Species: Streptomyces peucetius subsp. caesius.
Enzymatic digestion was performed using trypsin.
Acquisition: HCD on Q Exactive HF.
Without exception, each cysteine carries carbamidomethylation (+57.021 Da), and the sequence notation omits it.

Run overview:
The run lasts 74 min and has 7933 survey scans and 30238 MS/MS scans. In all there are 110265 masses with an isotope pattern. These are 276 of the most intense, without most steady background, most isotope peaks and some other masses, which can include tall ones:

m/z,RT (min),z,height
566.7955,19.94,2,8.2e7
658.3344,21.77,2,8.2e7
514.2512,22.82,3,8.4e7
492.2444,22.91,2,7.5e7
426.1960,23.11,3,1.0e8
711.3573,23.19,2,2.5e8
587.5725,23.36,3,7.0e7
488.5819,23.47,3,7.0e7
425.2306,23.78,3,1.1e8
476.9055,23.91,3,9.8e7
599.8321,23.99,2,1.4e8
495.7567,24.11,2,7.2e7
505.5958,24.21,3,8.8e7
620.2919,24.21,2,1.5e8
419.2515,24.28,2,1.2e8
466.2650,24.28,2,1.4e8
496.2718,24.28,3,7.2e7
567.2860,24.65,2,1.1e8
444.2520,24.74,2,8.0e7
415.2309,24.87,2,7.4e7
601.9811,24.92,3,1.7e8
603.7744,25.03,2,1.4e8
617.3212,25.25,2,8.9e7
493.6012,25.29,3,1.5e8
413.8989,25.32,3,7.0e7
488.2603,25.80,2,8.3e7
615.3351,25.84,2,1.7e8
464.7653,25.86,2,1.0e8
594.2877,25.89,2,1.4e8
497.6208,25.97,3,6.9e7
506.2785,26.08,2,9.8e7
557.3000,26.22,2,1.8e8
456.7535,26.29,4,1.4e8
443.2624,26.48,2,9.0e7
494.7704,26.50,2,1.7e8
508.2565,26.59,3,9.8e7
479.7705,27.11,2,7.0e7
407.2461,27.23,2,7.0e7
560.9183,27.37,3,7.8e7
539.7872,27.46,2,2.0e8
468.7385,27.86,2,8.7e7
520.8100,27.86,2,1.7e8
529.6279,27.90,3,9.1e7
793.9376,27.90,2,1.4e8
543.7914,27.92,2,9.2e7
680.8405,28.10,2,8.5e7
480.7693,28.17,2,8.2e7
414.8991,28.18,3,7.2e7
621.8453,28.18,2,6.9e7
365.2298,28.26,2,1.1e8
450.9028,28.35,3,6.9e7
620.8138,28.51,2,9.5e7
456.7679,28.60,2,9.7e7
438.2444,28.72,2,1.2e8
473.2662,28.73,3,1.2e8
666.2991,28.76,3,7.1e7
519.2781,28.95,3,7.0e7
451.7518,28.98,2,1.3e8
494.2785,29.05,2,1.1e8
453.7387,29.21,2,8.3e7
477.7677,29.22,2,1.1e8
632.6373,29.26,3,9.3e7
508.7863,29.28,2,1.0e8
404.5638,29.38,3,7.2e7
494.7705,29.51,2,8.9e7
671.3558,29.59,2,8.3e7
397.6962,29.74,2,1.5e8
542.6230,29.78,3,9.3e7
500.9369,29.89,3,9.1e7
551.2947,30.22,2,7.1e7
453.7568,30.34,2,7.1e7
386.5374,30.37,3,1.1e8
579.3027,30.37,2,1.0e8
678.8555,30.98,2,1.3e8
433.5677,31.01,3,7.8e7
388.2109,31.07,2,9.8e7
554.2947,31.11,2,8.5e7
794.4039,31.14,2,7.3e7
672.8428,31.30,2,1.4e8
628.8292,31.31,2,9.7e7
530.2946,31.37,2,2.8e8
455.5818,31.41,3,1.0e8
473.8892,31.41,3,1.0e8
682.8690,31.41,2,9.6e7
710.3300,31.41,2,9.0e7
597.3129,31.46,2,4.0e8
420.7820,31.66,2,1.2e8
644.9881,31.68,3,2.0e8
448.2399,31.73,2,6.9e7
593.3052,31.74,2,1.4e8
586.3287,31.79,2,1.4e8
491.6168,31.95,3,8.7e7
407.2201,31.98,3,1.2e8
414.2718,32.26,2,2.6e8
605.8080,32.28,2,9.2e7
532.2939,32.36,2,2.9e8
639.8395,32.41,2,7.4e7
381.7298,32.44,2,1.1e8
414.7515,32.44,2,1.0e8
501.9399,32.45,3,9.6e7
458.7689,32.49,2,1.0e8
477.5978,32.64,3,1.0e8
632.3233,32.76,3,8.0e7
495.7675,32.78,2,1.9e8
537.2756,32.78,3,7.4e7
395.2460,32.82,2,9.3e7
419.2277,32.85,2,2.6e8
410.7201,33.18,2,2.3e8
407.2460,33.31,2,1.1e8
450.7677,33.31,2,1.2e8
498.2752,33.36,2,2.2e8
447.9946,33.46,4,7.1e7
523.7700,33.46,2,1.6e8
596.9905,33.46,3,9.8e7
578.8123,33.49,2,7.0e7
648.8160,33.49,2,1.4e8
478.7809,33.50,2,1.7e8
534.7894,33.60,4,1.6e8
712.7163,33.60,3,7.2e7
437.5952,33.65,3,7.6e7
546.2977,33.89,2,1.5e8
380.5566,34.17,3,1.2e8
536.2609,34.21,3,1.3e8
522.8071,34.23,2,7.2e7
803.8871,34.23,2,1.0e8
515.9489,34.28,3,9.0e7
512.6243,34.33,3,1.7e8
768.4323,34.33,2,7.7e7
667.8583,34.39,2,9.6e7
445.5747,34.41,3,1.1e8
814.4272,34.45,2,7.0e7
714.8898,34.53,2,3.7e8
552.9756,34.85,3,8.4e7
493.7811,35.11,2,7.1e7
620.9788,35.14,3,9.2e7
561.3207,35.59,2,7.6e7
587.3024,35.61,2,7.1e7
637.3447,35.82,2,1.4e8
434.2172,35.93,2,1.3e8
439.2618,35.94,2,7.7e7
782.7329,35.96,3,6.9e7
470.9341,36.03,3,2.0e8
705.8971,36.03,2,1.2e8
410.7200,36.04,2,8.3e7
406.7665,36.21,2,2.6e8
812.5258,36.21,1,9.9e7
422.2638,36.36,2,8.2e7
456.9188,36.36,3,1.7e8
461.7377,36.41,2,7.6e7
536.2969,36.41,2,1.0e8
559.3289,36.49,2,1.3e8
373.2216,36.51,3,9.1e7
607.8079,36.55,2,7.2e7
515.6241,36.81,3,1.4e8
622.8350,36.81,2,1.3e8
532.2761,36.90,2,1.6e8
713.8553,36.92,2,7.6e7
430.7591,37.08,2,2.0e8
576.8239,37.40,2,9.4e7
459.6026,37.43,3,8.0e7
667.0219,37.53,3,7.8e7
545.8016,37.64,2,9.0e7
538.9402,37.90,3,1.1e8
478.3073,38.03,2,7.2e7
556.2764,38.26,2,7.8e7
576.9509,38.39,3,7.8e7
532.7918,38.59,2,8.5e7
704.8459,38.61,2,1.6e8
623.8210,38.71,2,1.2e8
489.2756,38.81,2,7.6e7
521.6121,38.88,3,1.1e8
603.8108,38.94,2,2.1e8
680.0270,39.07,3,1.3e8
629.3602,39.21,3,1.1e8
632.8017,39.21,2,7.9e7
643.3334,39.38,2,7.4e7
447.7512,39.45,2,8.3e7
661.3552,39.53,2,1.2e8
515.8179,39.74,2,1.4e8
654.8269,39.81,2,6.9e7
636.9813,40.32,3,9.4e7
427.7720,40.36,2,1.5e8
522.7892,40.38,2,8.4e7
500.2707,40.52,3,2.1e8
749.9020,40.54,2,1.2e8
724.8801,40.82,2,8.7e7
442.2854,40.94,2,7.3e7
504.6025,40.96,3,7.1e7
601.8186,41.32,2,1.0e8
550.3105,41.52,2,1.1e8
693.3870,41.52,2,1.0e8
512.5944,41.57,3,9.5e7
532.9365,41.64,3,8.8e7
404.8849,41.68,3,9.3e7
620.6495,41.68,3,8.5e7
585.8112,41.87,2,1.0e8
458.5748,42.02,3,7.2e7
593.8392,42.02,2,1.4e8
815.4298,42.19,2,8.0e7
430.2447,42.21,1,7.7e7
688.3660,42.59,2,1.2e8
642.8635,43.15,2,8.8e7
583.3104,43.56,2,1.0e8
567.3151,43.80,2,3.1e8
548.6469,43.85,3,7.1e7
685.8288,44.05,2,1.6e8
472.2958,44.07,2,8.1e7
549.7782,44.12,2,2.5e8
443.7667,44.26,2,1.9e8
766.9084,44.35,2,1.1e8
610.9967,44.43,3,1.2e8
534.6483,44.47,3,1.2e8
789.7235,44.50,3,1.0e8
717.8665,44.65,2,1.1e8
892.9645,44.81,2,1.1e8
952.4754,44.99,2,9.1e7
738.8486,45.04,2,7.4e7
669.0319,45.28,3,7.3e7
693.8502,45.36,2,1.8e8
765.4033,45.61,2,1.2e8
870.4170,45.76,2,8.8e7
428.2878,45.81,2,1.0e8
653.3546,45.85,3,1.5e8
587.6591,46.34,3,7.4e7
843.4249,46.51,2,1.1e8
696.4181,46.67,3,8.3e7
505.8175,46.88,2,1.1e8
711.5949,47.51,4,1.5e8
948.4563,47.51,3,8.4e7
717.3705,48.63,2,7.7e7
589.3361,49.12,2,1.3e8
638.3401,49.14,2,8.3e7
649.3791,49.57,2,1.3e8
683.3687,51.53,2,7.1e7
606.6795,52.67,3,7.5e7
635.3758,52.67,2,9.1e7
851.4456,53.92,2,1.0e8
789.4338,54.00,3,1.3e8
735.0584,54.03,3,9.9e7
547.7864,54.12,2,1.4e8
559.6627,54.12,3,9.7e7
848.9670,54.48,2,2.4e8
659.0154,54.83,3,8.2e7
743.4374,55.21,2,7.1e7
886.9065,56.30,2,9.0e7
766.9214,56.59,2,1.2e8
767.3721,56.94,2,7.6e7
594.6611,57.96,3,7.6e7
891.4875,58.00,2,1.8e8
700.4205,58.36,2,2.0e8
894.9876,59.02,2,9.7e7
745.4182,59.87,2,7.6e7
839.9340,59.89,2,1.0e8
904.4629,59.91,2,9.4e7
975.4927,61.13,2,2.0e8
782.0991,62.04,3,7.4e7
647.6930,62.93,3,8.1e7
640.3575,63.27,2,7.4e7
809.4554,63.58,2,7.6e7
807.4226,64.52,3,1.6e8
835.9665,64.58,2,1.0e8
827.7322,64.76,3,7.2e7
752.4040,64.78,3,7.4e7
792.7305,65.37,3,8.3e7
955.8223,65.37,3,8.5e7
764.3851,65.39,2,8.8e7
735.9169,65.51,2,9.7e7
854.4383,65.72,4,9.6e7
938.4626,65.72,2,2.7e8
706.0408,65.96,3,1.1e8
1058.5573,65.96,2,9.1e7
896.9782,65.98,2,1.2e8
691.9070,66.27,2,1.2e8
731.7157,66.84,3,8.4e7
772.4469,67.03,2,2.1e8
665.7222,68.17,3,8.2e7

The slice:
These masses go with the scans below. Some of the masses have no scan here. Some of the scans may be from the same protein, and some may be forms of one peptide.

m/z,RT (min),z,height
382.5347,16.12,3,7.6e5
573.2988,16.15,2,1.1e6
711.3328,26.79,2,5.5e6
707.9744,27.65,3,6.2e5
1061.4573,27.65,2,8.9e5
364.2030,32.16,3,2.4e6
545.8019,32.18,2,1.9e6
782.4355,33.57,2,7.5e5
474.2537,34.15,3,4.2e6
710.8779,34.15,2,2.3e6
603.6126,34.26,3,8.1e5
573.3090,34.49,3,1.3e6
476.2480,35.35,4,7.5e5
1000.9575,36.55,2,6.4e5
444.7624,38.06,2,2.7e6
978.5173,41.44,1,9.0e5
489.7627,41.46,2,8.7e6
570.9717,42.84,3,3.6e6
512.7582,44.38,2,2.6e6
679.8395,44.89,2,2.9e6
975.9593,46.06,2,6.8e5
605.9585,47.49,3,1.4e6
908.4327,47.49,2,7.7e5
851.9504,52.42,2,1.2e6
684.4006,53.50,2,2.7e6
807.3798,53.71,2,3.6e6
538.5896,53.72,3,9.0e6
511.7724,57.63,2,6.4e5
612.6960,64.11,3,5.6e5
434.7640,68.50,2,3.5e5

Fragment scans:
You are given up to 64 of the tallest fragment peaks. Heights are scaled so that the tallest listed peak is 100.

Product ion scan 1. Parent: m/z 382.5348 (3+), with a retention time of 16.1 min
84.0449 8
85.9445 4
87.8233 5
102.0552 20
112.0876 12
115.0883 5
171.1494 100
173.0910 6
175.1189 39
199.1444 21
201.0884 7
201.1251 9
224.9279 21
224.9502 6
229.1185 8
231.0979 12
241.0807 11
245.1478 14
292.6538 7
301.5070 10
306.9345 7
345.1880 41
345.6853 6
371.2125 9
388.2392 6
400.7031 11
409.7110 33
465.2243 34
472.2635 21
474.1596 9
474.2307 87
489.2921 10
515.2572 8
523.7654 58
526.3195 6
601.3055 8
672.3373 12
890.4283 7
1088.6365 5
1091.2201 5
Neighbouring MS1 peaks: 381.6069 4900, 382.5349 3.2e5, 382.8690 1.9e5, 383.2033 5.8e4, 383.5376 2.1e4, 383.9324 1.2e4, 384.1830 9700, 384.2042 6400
Fragment matches:
m/z 175.12: y1
m/z 388.24: y3
m/z 489.29: y4
m/z 245.15: y4++
m/z 345.19: y6++
m/z 409.71: y7++
m/z 474.23: y8++
m/z 523.77: y9++
m/z 199.14: b2
m/z 371.21: y3-NH3
m/z 472.26: y4-NH3
m/z 601.31: y5-NH3
m/z 672.34: y6-NH3
m/z 400.70: y7-H2O++
m/z 465.22: y8-H2O++
m/z 515.26: y9-NH3++
m/z 171.15: a2
m/z 173.09: EA-CO internal
m/z 201.09: EA internal
m/z 201.13: VE-CO internal
m/z 229.12: VE internal
m/z 231.10: ET internal
m/z 84.04: imm E-H2O
m/z 102.06: imm E
m/z 112.09: imm R-NH3
Best match: VVEEAETGRR
Probability: 99%

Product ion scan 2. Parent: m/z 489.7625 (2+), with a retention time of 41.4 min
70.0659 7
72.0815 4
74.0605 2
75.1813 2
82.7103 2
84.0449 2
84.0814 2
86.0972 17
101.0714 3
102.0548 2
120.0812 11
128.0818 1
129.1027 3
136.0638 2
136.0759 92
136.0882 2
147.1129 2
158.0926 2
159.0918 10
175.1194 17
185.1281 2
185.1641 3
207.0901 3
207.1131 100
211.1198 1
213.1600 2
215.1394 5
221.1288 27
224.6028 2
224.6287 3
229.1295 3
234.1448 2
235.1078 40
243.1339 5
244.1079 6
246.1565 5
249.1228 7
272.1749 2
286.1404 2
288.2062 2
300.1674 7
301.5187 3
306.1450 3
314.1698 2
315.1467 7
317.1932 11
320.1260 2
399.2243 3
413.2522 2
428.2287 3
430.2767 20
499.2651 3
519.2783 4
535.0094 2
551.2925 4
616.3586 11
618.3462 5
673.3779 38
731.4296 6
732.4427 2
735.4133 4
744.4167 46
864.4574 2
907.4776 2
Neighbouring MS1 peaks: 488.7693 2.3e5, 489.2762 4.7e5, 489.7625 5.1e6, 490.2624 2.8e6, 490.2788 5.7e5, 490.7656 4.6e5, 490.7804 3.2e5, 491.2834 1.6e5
Fragment matches:
m/z 175.12: y1
m/z 246.16: y2
m/z 317.19: y3
m/z 430.28: y4
m/z 616.36: y5
m/z 673.38: y6
m/z 744.42: y7
m/z 907.48: y8
m/z 235.11: b2
m/z 306.15: b3
m/z 158.09: y1-NH3
m/z 229.13: y2-NH3
m/z 300.17: y3-NH3
m/z 413.25: y4-NH3
m/z 207.11: a2
m/z 185.13: LA internal
m/z 244.11: GW internal
m/z 315.15: AGW internal
m/z 428.23: AGWL internal
m/z 86.10: imm L/I
m/z 136.08: imm Y
m/z 159.09: imm W
Best match: AYAGWLAAR
Probability: 99%

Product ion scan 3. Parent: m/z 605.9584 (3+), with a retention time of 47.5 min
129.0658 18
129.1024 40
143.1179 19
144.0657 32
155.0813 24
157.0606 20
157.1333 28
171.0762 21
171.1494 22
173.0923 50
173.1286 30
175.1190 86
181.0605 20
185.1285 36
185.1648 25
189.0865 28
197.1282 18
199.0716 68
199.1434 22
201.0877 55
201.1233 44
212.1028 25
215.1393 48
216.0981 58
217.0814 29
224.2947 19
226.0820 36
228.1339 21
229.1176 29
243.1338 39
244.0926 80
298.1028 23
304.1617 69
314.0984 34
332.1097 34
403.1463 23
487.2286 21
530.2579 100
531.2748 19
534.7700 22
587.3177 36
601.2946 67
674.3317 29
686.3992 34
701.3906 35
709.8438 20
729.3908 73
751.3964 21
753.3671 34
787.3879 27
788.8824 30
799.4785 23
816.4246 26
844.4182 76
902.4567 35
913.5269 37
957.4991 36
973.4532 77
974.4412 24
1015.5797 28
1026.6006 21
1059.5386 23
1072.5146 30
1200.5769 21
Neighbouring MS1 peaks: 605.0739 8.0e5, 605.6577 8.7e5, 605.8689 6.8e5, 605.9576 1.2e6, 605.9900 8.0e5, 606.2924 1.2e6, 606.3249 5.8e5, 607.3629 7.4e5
Fragment matches:
m/z 175.12: y1
m/z 787.39: y7
m/z 973.45: y9
m/z 487.23: y9++
m/z 1072.51: y10
m/z 217.08: b2
m/z 332.11: b3
m/z 403.15: b4
m/z 199.07: b2-H2O
m/z 314.10: b3-H2O
m/z 189.09: a2
Best match: DTDAVELVADTSHGMVR
Probability: 90%

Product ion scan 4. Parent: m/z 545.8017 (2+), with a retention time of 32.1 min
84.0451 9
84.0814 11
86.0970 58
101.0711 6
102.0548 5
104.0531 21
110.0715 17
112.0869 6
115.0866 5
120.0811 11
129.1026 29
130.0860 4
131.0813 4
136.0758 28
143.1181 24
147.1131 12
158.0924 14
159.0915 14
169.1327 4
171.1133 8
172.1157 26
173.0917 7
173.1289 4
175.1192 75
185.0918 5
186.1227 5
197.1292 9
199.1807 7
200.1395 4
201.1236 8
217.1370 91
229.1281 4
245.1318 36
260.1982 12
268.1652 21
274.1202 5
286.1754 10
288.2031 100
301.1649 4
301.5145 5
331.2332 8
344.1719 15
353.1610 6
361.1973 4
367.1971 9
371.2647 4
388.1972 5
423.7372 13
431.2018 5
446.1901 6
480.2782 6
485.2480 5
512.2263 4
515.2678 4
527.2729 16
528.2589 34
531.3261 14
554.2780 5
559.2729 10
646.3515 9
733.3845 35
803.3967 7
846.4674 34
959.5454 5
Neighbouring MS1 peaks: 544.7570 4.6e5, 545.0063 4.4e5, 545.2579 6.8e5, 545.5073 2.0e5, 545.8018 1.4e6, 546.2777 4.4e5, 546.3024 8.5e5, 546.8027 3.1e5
Fragment matches:
m/z 175.12: y1
m/z 288.20: y2
m/z 531.33: y4
m/z 646.35: y5
m/z 733.38: y6
m/z 367.20: y6++
m/z 846.47: y7
m/z 423.74: y7++
m/z 959.55: y8
m/z 480.28: y8++
m/z 245.13: b2
m/z 803.40: b7
m/z 158.09: y1-NH3
m/z 217.14: a2
m/z 173.13: LS-CO internal
m/z 201.12: LS internal
m/z 446.19: SDKD internal
m/z 84.08: imm K-NH3
m/z 86.10: imm L/I
m/z 104.05: imm M
m/z 112.09: imm R-NH3
Best match: MLLSDKDIR
Probability: 99%
Protein: dCTP deaminase, dUMP-forming (dcd, A0ABY6ICH6)

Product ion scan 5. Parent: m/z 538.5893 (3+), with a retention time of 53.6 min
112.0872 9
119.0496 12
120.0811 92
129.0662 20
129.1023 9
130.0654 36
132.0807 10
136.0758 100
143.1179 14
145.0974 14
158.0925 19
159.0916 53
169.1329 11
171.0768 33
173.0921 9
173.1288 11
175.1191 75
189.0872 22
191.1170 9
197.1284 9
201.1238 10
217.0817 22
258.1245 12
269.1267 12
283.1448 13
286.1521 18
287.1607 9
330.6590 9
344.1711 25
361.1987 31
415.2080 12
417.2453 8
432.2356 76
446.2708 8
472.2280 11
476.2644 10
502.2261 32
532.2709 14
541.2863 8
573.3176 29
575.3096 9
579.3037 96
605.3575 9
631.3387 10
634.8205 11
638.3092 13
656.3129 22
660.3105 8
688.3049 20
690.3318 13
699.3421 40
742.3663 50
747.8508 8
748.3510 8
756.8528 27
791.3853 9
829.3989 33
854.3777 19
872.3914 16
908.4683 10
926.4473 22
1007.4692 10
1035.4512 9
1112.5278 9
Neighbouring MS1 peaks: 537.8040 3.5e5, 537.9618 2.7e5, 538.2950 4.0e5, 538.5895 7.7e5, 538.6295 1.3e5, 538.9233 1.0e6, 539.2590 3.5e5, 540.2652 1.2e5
Fragment matches:
m/z 175.12: y1
m/z 361.20: y2
m/z 432.24: y3
m/z 579.30: y4
m/z 742.37: y5
m/z 829.40: y6
m/z 926.45: y7
m/z 1112.53: y8
m/z 634.82: y9++
m/z 699.34: y10++
m/z 756.85: y11++
m/z 217.08: b2
m/z 502.23: b4
m/z 688.30: b5
m/z 872.39: b7
m/z 1035.45: b8
m/z 158.09: y1-NH3
m/z 344.17: y2-NH3
m/z 690.33: y10-H2O++
m/z 747.85: y11-H2O++
m/z 854.38: b7-H2O
m/z 189.09: a2
m/z 660.31: a5
m/z 258.12: AW internal
m/z 286.15: ER internal
m/z 472.23: ERW internal
m/z 112.09: imm R-NH3
m/z 120.08: imm F
m/z 136.08: imm Y
m/z 159.09: imm W
m/z 748.35: y11-H2O++ iso1
Best match: TDERWPSYFAWR
Probability: 99%

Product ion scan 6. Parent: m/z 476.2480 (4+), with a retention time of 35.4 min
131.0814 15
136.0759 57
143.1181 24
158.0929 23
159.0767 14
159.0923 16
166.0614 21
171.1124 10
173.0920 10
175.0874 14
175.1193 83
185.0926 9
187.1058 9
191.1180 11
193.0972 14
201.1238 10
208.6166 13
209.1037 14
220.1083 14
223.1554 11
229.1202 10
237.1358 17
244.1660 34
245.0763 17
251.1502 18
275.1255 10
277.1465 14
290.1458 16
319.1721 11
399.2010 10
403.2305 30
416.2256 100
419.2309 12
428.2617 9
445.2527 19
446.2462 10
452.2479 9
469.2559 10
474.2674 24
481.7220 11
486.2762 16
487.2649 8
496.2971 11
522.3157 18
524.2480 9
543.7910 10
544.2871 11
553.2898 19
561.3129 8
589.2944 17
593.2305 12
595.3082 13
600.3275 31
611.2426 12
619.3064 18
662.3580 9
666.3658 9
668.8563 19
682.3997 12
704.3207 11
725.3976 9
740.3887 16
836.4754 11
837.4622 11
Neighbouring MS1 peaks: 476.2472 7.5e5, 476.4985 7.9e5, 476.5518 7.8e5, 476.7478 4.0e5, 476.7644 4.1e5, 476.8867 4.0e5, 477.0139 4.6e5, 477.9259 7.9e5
Fragment matches: no ion series assigned
Best match: unidentified

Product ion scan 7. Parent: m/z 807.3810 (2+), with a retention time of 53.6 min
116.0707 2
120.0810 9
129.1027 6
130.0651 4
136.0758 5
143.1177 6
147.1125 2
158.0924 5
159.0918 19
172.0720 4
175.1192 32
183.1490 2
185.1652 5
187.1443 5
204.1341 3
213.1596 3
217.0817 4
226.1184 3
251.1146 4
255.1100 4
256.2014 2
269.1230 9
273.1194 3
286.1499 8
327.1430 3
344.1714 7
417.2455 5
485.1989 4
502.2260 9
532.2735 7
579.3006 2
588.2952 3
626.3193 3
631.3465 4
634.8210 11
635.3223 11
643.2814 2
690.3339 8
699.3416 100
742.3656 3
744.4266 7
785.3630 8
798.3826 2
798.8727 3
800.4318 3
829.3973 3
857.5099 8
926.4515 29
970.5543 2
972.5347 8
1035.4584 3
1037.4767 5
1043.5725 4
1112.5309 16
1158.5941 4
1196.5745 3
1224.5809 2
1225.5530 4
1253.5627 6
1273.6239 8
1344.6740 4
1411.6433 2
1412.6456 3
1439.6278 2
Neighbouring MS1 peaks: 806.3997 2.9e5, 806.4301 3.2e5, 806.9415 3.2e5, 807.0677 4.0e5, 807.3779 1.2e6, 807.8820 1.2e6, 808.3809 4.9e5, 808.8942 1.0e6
The same neutral mass as scan 5, in a different charge state and at about the same time. Recurring here: scan 5's y1, y4, y5, y6, y7, y8, y9++ and y10++.
Fragment matches:
m/z 175.12: y1
m/z 579.30: y4
m/z 742.37: y5
m/z 829.40: y6
m/z 926.45: y7
m/z 1112.53: y8
m/z 634.82: y9++
m/z 699.34: y10++
m/z 217.08: b2
m/z 502.23: b4
m/z 785.36: b6
m/z 1035.46: b8
m/z 1253.56: b10
m/z 1439.63: b11
m/z 158.09: y1-NH3
m/z 344.17: y2-NH3
m/z 690.33: y10-H2O++
m/z 485.20: b4-NH3
m/z 1411.64: a11
m/z 798.38: p-H2O++
m/z 798.87: p-NH3++
m/z 286.15: ER internal
m/z 120.08: imm F
m/z 136.08: imm Y
m/z 159.09: imm W
m/z 635.32: y9++ iso1
m/z 1412.65: a11 iso1
Best match: TDERWPSYFAWR
Probability: 99%

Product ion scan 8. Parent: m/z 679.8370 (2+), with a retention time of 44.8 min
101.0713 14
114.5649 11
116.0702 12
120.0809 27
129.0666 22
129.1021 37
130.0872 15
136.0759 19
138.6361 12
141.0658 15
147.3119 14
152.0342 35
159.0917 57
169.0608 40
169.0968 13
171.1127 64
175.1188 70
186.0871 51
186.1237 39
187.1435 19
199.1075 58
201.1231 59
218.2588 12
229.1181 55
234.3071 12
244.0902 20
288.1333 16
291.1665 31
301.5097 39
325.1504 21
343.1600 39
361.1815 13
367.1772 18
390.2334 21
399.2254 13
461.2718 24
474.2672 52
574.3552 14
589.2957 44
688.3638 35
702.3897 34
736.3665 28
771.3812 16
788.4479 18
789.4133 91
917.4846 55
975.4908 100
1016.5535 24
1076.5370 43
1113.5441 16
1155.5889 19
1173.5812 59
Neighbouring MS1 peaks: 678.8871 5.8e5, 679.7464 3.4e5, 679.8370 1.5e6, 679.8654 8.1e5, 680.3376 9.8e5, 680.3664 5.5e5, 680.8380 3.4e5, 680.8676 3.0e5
Fragment matches:
m/z 175.12: y1
m/z 361.18: y3
m/z 474.27: y4
m/z 589.30: y5
m/z 688.36: y6
m/z 789.41: y7
m/z 975.49: y8
m/z 1076.54: y9
m/z 1173.58: y10
m/z 186.09: b2
m/z 1155.59: y10-H2O
m/z 169.06: b2-NH3
m/z 171.11: PT-CO internal
m/z 199.11: PT internal
m/z 201.12: TV internal
m/z 288.13: TW internal
m/z 399.23: VDLA internal
m/z 101.07: imm Q
m/z 159.09: imm W
Best match: GQPTWTVDLADR
Probability: 90%
Apparently also in the isolation window: VENVEDVLAVGSK (2+, m/z 679.86): b2 229.12, y3 291.17, b3 343.16, y4 390.23, y5 461.27, y6 574.36, y8 788.45

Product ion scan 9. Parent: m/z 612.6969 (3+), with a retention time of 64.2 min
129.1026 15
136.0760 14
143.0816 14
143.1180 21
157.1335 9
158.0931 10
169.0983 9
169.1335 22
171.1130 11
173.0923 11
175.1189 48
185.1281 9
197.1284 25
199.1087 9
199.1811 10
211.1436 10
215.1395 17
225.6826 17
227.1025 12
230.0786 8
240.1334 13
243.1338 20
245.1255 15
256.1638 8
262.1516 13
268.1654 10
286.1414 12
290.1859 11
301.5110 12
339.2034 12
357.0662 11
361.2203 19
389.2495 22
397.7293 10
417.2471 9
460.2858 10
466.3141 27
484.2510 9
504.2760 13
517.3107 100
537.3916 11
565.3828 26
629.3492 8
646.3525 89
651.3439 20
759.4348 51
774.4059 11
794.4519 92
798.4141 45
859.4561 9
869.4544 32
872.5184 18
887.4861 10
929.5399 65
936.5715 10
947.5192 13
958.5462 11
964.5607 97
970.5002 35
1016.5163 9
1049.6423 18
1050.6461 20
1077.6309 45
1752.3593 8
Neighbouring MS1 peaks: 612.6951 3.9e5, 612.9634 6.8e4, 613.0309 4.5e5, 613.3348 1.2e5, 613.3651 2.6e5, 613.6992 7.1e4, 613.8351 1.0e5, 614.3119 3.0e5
Fragment matches:
m/z 175.12: y1
m/z 262.15: y2
m/z 361.22: y3
m/z 460.29: y4
m/z 517.31: y5
m/z 646.35: y6
m/z 759.43: y7
m/z 872.52: y8
m/z 929.54: y9
m/z 466.31: b4
m/z 565.38: b5
m/z 794.45: b7
m/z 397.73: b7++
m/z 964.56: b9
m/z 1077.63: b10
m/z 158.09: y1-NH3
m/z 245.13: y2-NH3
m/z 1049.64: a10
m/z 143.12: LG-CO internal
m/z 169.13: PV-CO internal
m/z 171.11: LG internal
m/z 197.13: PV internal
m/z 211.14: LP internal
m/z 215.14: LE-CO internal
m/z 230.08: ND internal
m/z 243.13: LE internal
m/z 256.16: GVV internal
m/z 286.14: DLG internal
m/z 1050.65: a10 iso1
Best match: RLPVVNDLGLLEGVVSR
Probability: 99%

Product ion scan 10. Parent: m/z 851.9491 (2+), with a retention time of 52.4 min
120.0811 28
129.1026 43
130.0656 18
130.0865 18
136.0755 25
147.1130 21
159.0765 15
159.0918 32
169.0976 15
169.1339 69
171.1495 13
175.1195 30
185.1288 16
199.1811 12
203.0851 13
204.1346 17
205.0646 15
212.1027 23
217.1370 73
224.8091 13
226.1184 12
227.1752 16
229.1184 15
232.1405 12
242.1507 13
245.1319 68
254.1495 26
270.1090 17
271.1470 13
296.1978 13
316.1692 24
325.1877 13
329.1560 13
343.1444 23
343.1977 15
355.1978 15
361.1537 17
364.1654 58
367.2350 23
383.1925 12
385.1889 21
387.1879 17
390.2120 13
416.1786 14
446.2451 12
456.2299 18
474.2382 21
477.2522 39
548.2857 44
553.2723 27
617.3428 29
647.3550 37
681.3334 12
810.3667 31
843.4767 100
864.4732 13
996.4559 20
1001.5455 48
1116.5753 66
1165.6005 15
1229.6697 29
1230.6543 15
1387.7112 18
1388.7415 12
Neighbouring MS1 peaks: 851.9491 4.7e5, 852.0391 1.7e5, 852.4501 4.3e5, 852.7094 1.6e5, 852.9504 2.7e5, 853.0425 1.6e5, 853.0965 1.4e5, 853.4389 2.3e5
Fragment matches:
m/z 147.11: y1
m/z 204.13: y2
m/z 364.17: y3
m/z 477.25: y4
m/z 548.29: y5
m/z 647.36: y6
m/z 843.48: y8
m/z 1001.55: y10
m/z 1116.58: y11
m/z 245.13: b2
m/z 316.17: b3
m/z 474.24: b5
m/z 129.10: y1-H2O
m/z 130.09: y1-NH3
m/z 385.19: b4-H2O
m/z 456.23: b5-H2O
m/z 217.14: a2
m/z 446.25: a5
m/z 159.08: AS internal
m/z 185.13: AL internal
m/z 203.09: MA internal
m/z 229.12: LD internal
m/z 296.20: PVV internal
m/z 343.20: ASAL internal
m/z 355.20: GTPV internal
m/z 361.15: MASA internal
m/z 367.24: PVVA internal
m/z 387.19: SALD internal
Best match: IMASALDGTPVVALCGK
Probability: 99%
Protein: DUF3039 domain-containing protein (OGH68_13435, A0ABY6I824)

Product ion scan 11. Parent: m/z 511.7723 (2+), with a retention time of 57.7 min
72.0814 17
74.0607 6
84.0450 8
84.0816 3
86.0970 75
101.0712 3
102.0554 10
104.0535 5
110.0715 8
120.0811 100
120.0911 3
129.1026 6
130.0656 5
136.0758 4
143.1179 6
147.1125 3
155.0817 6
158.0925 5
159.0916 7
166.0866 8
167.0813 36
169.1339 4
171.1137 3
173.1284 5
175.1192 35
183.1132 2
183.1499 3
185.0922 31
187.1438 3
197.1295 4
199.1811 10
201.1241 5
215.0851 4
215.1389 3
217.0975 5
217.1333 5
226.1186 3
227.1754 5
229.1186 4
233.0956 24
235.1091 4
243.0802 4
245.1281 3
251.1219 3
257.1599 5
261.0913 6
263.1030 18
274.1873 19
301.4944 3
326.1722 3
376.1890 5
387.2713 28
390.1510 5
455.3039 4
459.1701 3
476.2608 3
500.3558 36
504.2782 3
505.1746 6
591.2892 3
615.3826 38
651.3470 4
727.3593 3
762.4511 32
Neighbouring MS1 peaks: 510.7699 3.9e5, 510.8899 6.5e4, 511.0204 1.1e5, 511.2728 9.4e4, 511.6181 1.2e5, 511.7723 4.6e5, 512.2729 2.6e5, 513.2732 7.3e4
Fragment matches:
m/z 175.12: y1
m/z 274.19: y2
m/z 387.27: y3
m/z 500.36: y4
m/z 615.38: y5
m/z 762.45: y6
m/z 261.09: b2
m/z 158.09: y1-NH3
m/z 257.16: y2-NH3
m/z 243.08: b2-H2O
m/z 390.15: b3-H2O
m/z 505.17: b4-H2O
m/z 102.06: a1
m/z 233.10: a2
m/z 199.18: LL-CO internal
m/z 201.12: DL-CO internal
m/z 227.18: LL internal
m/z 229.12: DL internal
m/z 235.11: FD-CO internal
m/z 263.10: FD internal
m/z 376.19: FDL internal
m/z 72.08: imm V
m/z 84.05: imm E-H2O
m/z 86.10: imm L/I
m/z 104.05: imm M
m/z 120.08: imm F
Best match: EMFDLLVR
Probability: 99%
Protein: 2-isopropylmalate synthase (leuA, A0ABY6I4Y8)

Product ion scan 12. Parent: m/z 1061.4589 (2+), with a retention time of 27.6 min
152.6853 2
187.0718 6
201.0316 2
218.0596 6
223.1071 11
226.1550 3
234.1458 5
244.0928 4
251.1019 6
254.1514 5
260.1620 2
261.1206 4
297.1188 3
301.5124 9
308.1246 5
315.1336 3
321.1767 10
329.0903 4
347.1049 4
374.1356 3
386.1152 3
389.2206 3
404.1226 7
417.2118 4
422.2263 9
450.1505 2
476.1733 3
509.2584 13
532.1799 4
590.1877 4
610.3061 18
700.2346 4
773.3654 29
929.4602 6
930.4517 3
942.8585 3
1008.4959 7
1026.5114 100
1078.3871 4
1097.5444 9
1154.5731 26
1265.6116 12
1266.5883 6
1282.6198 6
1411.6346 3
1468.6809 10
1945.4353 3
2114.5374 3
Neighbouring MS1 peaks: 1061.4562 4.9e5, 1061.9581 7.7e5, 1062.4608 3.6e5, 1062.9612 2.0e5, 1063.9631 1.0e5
Fragment matches:
m/z 234.15: y2
m/z 321.18: y3
m/z 422.23: y4
m/z 509.26: y5
m/z 610.31: y6
m/z 773.37: y7
m/z 929.46: y9
m/z 1026.51: y10
m/z 1097.54: y11
m/z 1154.57: y12
m/z 1282.62: y13
m/z 1468.68: y15
m/z 251.10: b2
m/z 308.12: b3
m/z 1008.50: y10-H2O
m/z 1265.61: y13-NH3
m/z 476.17: b5-H2O
m/z 1078.39: b11-H2O
m/z 223.11: a2
m/z 187.07: GE internal
m/z 218.06: GC internal
m/z 244.09: GEG internal
m/z 254.15: PGV internal
m/z 329.09: EGC-H2O internal
m/z 347.10: EGC internal
m/z 404.12: GEGC internal
m/z 417.21: PGVY internal
Best match: SYGEGCGEQGAPGVYTSTSSK
Probability: 99%

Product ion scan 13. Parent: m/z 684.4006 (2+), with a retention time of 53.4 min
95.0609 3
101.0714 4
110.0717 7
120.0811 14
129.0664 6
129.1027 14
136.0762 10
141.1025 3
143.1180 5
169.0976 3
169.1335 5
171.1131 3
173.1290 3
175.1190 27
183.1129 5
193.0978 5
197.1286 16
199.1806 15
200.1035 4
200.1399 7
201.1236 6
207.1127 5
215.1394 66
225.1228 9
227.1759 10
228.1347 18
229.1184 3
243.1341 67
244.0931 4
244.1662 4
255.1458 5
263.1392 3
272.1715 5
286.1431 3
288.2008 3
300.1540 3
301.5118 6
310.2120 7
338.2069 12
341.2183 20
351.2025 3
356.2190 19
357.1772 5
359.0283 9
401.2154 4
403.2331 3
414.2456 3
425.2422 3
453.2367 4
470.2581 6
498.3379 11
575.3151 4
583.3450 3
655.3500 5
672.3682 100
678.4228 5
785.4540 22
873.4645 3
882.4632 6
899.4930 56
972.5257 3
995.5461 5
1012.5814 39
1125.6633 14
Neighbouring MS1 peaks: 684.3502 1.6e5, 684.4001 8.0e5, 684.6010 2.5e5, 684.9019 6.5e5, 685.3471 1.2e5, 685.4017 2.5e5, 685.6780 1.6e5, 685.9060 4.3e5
Fragment matches:
m/z 175.12: y1
m/z 403.23: y3
m/z 575.32: y5
m/z 672.37: y6
m/z 785.45: y7
m/z 899.49: y8
m/z 1012.58: y9
m/z 1125.66: y10
m/z 243.13: b2
m/z 356.22: b3
m/z 583.35: b5
m/z 882.46: y8-NH3
m/z 995.55: y9-NH3
m/z 225.12: b2-H2O
m/z 338.21: b3-H2O
m/z 678.42: b6-H2O
m/z 215.14: a2
m/z 141.10: PA-CO internal
m/z 169.10: PA internal
m/z 173.13: TV-CO internal
m/z 183.11: TV-H2O internal
m/z 199.18: II-CO internal
m/z 200.14: LN-CO internal
m/z 201.12: TV internal
m/z 227.18: II internal
m/z 228.13: LN internal
m/z 229.12: VE internal
m/z 341.22: ILN internal
Best match: EIILNLPATVER
Probability: 99%
Protein: 2-isopropylmalate synthase (leuA, A0ABY6I4Y8)

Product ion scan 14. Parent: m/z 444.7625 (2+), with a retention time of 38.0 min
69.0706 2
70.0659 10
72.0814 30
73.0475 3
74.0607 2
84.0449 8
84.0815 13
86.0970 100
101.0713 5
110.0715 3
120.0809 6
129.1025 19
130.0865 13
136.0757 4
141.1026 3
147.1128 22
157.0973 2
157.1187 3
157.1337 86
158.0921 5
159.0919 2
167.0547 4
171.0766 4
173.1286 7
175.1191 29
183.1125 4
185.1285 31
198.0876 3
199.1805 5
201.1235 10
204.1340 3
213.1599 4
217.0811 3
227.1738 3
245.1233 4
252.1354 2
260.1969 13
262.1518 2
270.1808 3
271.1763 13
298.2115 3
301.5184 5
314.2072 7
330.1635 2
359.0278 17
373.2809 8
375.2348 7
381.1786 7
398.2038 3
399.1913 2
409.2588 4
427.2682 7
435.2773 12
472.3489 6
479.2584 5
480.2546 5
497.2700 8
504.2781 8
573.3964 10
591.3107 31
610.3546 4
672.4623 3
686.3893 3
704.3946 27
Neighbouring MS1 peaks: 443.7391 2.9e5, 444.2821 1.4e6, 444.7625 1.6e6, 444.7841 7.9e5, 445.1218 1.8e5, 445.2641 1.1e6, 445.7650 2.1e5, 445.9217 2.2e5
Fragment matches:
m/z 175.12: y1
m/z 262.15: y2
m/z 375.23: y3
m/z 504.28: y4
m/z 591.31: y5
m/z 704.39: y6
m/z 185.13: b2
m/z 298.21: b3
m/z 158.09: y1-NH3
m/z 245.12: y2-NH3
m/z 686.39: y6-H2O
m/z 157.13: a2
m/z 173.13: LS-CO internal
m/z 183.11: LS-H2O internal
m/z 199.18: IL-CO internal
m/z 201.12: LS internal
m/z 217.08: SE internal
m/z 227.17: IL internal
m/z 314.21: ILS internal
m/z 330.16: LSE internal
m/z 84.04: imm E-H2O
m/z 86.10: imm L/I
Best match: AILSELSR
Probability: 95%
Protein: MarR family transcriptional regulator (OGH68_14505, A0ABY6I9B6)

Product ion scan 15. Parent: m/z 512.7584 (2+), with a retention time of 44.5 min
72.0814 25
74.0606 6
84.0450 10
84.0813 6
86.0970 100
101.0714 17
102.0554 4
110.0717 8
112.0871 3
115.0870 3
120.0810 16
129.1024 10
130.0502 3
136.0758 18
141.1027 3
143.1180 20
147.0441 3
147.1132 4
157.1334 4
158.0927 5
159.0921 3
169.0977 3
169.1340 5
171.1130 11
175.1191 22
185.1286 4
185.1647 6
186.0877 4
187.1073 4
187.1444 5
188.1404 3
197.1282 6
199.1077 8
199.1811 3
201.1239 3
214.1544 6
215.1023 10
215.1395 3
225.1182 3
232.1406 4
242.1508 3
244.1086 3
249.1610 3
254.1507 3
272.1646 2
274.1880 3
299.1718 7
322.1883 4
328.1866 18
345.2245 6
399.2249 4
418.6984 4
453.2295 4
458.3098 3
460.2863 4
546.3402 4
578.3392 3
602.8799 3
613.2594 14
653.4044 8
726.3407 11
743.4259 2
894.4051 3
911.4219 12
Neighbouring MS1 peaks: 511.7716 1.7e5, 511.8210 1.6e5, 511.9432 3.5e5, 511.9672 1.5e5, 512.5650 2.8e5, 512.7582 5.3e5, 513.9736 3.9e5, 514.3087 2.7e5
Fragment matches:
m/z 175.12: y1
m/z 322.19: y2
m/z 453.23: y3
m/z 613.26: y4
m/z 726.34: y5
m/z 911.42: y7
m/z 171.11: b2
m/z 299.17: b3
m/z 158.09: y1-NH3
m/z 894.41: y7-NH3
m/z 143.12: a2
m/z 186.09: GQ internal
m/z 214.15: QL-CO internal
m/z 242.15: QL internal
m/z 84.05: imm Q-NH3
m/z 86.10: imm L/I
m/z 101.07: imm Q
m/z 112.09: imm R-NH3
m/z 120.08: imm F
Best match: IGQLCMFR
Probability: 99%
Protein: dCTP deaminase, dUMP-forming (dcd, A0ABY6ICH6)

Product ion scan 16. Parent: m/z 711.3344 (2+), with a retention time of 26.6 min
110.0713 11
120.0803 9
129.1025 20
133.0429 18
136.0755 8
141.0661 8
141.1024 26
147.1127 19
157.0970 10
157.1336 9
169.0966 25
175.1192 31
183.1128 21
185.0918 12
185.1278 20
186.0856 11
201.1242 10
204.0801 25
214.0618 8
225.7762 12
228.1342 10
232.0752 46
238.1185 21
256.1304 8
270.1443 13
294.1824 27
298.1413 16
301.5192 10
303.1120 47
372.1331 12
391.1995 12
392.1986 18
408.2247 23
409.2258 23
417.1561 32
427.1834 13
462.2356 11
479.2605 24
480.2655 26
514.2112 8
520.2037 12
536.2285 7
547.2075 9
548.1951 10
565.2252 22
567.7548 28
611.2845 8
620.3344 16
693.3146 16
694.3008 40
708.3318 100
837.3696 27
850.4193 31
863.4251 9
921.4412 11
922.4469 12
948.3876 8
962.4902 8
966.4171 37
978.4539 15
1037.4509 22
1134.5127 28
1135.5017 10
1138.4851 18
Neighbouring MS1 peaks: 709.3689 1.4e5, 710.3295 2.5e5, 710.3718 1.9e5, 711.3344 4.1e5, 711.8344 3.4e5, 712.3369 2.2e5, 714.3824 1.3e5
Fragment matches:
m/z 175.12: y1
m/z 391.20: y3
m/z 611.28: y5
m/z 708.33: y6
m/z 837.37: y7
m/z 966.42: y8
m/z 1037.45: y9
m/z 1134.51: y10
m/z 567.75: y10++
m/z 201.12: b2
m/z 948.39: y8-H2O
m/z 183.11: b2-H2O
m/z 270.14: b3-H2O
m/z 238.12: SPA-H2O internal
m/z 256.13: SPA internal
m/z 298.14: PAE internal
m/z 427.18: PAEE internal
m/z 136.08: imm Y
Best match: LSSPAEEPYGSER
Probability: 99%
Protein: dCTP deaminase, dUMP-forming (dcd, A0ABY6ICH6)

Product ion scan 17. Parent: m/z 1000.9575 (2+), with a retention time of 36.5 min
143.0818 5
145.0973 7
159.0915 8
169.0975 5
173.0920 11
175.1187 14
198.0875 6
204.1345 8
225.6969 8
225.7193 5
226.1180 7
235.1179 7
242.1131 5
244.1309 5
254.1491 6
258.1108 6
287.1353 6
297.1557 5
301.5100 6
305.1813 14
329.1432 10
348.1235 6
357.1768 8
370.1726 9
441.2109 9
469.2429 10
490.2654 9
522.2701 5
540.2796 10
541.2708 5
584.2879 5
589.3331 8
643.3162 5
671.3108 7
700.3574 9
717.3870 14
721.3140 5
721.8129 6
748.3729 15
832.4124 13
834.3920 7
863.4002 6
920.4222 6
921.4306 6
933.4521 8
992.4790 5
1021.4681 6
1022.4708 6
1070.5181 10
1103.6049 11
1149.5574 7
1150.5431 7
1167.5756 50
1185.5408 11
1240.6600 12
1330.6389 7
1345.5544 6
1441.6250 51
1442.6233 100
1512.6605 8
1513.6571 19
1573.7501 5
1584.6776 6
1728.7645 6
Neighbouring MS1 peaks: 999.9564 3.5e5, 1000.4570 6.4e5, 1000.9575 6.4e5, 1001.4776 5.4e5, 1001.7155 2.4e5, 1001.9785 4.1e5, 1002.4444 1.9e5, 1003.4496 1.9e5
Fragment matches:
m/z 175.12: y1
m/z 748.37: y6
m/z 863.40: y7
m/z 920.42: y8
m/z 1021.47: y9
m/z 1441.63: y12
m/z 721.31: y12++
m/z 1512.66: y13
m/z 173.09: b2
m/z 254.15: b3-H2O
m/z 469.24: b6-H2O
m/z 540.28: b7-H2O
m/z 145.10: a2
m/z 226.12: VGS-H2O internal
m/z 244.13: VGS internal
m/z 287.14: GSAA internal
m/z 721.81: y12++ iso1
m/z 921.43: y8 iso1
m/z 1022.47: y9 iso1
m/z 1442.62: y12 iso1
m/z 1513.66: y13 iso1
Best match: TAVGSAAPCYTGDNSLCVR at M+2
Probability: 90%

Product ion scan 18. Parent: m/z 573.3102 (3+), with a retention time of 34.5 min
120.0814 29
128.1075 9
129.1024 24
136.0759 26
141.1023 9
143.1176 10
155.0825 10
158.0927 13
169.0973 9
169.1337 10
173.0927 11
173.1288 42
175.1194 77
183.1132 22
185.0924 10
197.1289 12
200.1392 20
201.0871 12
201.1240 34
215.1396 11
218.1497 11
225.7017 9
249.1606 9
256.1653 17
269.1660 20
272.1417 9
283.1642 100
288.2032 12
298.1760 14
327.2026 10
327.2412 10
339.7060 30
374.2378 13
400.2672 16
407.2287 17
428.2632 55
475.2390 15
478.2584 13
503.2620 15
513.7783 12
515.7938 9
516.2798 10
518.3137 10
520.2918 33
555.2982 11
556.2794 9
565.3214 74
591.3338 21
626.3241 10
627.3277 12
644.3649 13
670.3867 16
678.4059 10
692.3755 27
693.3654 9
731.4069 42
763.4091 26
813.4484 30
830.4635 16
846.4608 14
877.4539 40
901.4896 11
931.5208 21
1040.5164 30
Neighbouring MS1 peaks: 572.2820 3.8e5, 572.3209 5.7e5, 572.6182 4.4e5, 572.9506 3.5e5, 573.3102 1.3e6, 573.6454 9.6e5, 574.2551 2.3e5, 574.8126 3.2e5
Fragment matches:
m/z 175.12: y1
m/z 520.29: y4
m/z 692.38: y6
m/z 763.41: y7
m/z 877.45: y8
m/z 1040.52: y9
m/z 428.26: b4
m/z 565.32: b5
m/z 283.16: b5++
m/z 678.41: b6
m/z 339.71: b6++
m/z 478.26: b8++
m/z 513.78: b9++
m/z 158.09: y1-NH3
m/z 503.26: y4-NH3
m/z 555.30: b10-H2O++
m/z 400.27: a4
m/z 141.10: AP-CO internal
m/z 155.08: AT-H2O internal
m/z 169.10: AP internal
m/z 173.09: AT internal
m/z 173.13: TV-CO internal
m/z 183.11: TV-H2O internal
m/z 201.12: TV internal
m/z 120.08: imm F
m/z 136.08: imm Y
Best match: RATVHLYNATAPTFR
Probability: 99%
Protein: 2-isopropylmalate synthase (leuA, A0ABY6I4Y8)

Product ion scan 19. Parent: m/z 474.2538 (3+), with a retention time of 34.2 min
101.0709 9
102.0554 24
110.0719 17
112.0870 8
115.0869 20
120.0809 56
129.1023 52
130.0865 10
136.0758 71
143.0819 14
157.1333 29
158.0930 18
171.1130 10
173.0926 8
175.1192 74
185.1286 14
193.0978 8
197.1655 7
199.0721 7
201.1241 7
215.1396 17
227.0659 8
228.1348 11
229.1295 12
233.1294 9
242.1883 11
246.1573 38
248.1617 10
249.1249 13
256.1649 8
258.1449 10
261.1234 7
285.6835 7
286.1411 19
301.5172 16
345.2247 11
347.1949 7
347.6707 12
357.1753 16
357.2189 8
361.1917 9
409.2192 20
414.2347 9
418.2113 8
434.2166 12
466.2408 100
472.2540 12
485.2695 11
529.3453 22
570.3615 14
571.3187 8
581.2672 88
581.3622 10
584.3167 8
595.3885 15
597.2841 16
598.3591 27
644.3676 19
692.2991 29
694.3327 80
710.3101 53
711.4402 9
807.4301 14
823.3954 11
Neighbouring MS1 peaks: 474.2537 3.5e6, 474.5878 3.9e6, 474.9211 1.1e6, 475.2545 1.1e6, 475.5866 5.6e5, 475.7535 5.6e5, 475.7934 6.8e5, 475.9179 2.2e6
Fragment matches:
m/z 175.12: y1
m/z 246.16: y2
m/z 409.22: y3
m/z 466.24: y4
m/z 581.27: y5
m/z 710.31: y6
m/z 823.40: y7
m/z 242.19: b2
m/z 414.23: b4
m/z 598.36: b6
m/z 711.44: b7
m/z 158.09: y1-NH3
m/z 229.13: y2-NH3
m/z 692.30: y6-H2O
m/z 570.36: a6
m/z 157.13: IA-CO internal
m/z 171.11: GI internal
m/z 185.13: IA internal
m/z 286.14: DGI internal
m/z 357.18: DGIA internal
m/z 102.06: imm E
m/z 112.09: imm R-NH3
m/z 136.08: imm Y
Best match: LKDGIALEDGYAR
Probability: 98%

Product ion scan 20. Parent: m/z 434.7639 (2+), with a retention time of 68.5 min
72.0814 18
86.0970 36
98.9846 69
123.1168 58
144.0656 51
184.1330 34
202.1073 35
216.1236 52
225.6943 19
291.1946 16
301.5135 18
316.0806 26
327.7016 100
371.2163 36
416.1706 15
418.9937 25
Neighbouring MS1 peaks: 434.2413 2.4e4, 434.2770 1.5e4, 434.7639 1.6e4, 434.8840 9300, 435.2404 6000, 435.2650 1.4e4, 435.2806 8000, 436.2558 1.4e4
Fragment matches: no ion series assigned
Best match: unknown

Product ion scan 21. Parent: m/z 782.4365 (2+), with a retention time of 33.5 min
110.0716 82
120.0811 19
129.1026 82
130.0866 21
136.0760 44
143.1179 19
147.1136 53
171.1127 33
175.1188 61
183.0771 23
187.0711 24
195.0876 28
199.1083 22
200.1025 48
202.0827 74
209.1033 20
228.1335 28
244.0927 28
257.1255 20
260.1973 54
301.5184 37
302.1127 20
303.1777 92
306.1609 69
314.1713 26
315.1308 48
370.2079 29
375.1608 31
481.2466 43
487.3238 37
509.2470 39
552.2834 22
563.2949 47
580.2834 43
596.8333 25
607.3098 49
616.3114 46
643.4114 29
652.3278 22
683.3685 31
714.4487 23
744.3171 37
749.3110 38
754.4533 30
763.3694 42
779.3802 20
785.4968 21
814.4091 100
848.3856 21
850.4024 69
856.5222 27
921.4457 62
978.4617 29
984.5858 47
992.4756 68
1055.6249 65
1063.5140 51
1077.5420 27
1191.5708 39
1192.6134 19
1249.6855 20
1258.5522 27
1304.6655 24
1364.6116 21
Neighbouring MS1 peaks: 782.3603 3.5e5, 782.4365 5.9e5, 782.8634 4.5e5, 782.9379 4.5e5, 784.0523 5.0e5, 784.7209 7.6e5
Fragment matches:
m/z 147.11: y1
m/z 260.20: y2
m/z 487.32: y5
m/z 643.41: y7
m/z 714.45: y8
m/z 785.50: y9
m/z 856.52: y10
m/z 984.59: y11
m/z 1055.62: y12
m/z 596.83: y13++
m/z 1249.69: y14
m/z 202.08: b2
m/z 509.25: b5
m/z 580.28: b6
m/z 779.38: b8
m/z 850.40: b9
m/z 921.45: b10
m/z 978.46: b11
m/z 1077.54: b12
m/z 1191.57: b14
m/z 1304.67: b15
m/z 129.10: y1-H2O
m/z 130.09: y1-NH3
m/z 200.10: AAG internal
m/z 228.13: AGV internal
m/z 110.07: imm H
Best match: SNIGHAQAAAGVGGIIK
Probability: 75%
Next best: SNIGHAQAAAGVAGVIK, 20%
The fragments do not clearly separate these candidates.

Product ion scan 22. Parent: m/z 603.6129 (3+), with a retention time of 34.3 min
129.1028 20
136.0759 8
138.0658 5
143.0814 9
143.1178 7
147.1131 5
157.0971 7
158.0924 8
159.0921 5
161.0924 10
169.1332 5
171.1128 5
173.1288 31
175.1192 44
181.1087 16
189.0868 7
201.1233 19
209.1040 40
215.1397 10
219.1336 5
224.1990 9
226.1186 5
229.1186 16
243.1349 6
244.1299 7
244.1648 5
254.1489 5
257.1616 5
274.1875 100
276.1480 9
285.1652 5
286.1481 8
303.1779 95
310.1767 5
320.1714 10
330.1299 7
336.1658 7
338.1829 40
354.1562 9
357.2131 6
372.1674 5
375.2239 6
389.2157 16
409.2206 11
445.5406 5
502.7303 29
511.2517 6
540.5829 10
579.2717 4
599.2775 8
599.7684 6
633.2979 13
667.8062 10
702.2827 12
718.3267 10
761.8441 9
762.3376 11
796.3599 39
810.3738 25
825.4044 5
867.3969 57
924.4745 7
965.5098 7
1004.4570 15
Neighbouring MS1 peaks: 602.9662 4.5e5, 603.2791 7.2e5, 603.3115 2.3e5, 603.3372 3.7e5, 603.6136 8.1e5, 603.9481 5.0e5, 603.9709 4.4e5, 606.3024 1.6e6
Fragment matches:
m/z 175.12: y1
m/z 579.27: y4
m/z 599.28: y9++
m/z 667.81: y10++
m/z 718.33: y11++
m/z 761.84: y12++
m/z 810.37: y13++
m/z 540.58: y13+++
m/z 189.09: b2
m/z 158.09: y1-NH3
m/z 161.09: a2
m/z 159.09: imm W
Best match: STPSTHADRFEWMSR at M+1
Probability: 90%
Protein: 2-isopropylmalate synthase (leuA, A0ABY6I4Y8)

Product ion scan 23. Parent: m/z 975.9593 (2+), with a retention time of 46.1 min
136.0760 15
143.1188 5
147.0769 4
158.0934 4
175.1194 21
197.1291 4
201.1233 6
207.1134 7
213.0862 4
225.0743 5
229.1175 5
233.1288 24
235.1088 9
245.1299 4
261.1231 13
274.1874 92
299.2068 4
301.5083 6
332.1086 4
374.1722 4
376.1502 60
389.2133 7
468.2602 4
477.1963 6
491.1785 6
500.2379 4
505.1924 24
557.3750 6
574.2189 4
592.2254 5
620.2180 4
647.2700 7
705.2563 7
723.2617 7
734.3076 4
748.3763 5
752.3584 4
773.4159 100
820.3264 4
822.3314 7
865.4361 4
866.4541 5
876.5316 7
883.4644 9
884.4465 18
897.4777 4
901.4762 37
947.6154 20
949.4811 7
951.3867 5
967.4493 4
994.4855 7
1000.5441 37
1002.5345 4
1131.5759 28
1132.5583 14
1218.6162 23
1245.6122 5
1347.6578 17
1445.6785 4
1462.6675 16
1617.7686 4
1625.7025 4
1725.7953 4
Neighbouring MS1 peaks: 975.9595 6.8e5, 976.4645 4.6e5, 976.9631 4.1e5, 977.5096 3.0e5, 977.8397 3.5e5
Fragment matches:
m/z 175.12: y1
m/z 274.19: y2
m/z 389.21: y3
m/z 773.42: y7
m/z 901.48: y8
m/z 1000.54: y9
m/z 1131.58: y10
m/z 1218.62: y11
m/z 1347.66: y12
m/z 1462.67: y13
m/z 229.12: b2
m/z 820.33: b7
m/z 951.39: b8
m/z 158.09: y1-NH3
m/z 883.46: y8-H2O
m/z 884.45: y8-NH3
m/z 1445.68: y13-NH3
m/z 201.12: a2
m/z 967.45: p-NH3++
m/z 213.09: DP internal
m/z 233.13: PY-CO internal
m/z 261.12: PY internal
m/z 332.11: DES internal
m/z 376.15: DPY internal
m/z 491.18: DPYD internal
m/z 500.24: PSSID internal
m/z 505.19: PYDE internal
m/z 592.23: PYDES internal
m/z 723.26: PYDESM internal
m/z 136.08: imm Y
Best match: IDPYDESMVQPSSIDVR
Probability: 99%
Protein: dCTP deaminase, dUMP-forming (dcd, A0ABY6ICH6)

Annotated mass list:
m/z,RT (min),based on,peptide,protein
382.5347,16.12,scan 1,VVEEAETGRR,-
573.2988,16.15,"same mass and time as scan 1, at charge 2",VVEEAETGRR,-
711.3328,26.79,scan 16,LSSPAEEPYGSER,dcd
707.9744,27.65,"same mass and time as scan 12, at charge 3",SYGEGCGEQGAPGVYTSTSSK,-
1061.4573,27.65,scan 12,SYGEGCGEQGAPGVYTSTSSK,-
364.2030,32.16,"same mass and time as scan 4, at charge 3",MLLSDKDIR,dcd
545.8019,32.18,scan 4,MLLSDKDIR,dcd
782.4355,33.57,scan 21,SNIGHAQAAAGVGGIIK (uncertain),-
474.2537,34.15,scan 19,LKDGIALEDGYAR,-
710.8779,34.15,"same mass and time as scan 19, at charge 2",LKDGIALEDGYAR,-
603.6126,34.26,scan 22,STPSTHADRFEWMSR at M+1,leuA
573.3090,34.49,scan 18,RATVHLYNATAPTFR,leuA
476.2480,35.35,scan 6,unlabelled,-
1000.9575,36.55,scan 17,TAVGSAAPCYTGDNSLCVR at M+2,-
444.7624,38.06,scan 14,AILSELSR,MarR family transcriptional regulator (A0ABY6I9B6)
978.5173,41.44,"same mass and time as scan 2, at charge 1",AYAGWLAAR,-
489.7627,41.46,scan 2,AYAGWLAAR,-
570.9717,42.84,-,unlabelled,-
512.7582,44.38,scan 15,IGQLCMFR,dcd
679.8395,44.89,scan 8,GQPTWTVDLADR,-
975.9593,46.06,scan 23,IDPYDESMVQPSSIDVR,dcd
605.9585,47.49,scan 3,DTDAVELVADTSHGMVR,-
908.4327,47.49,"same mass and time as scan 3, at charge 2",DTDAVELVADTSHGMVR,-
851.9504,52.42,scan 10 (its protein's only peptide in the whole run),IMASALDGTPVVALCGK,DUF3039 domain-containing protein (A0ABY6I824) (rests on one peptide)
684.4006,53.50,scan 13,EIILNLPATVER,leuA
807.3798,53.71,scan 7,TDERWPSYFAWR,-
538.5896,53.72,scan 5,TDERWPSYFAWR,-
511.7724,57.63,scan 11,EMFDLLVR,leuA
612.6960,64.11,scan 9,RLPVVNDLGLLEGVVSR,-
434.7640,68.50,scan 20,unlabelled,-

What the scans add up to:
- Scans 4, 15, 16 and 23: 4 peptides of dCTP deaminase, dUMP-forming (dcd, A0ABY6ICH6). These scans cover residues 1-9, 19-35 and 146-166 of its 191 residues.
- Scans 11, 13, 18 and 22: 4 peptides of 2-isopropylmalate synthase (leuA, A0ABY6I4Y8). These scans cover residues 77-84, 143-157 and 228-254 of its 587 residues.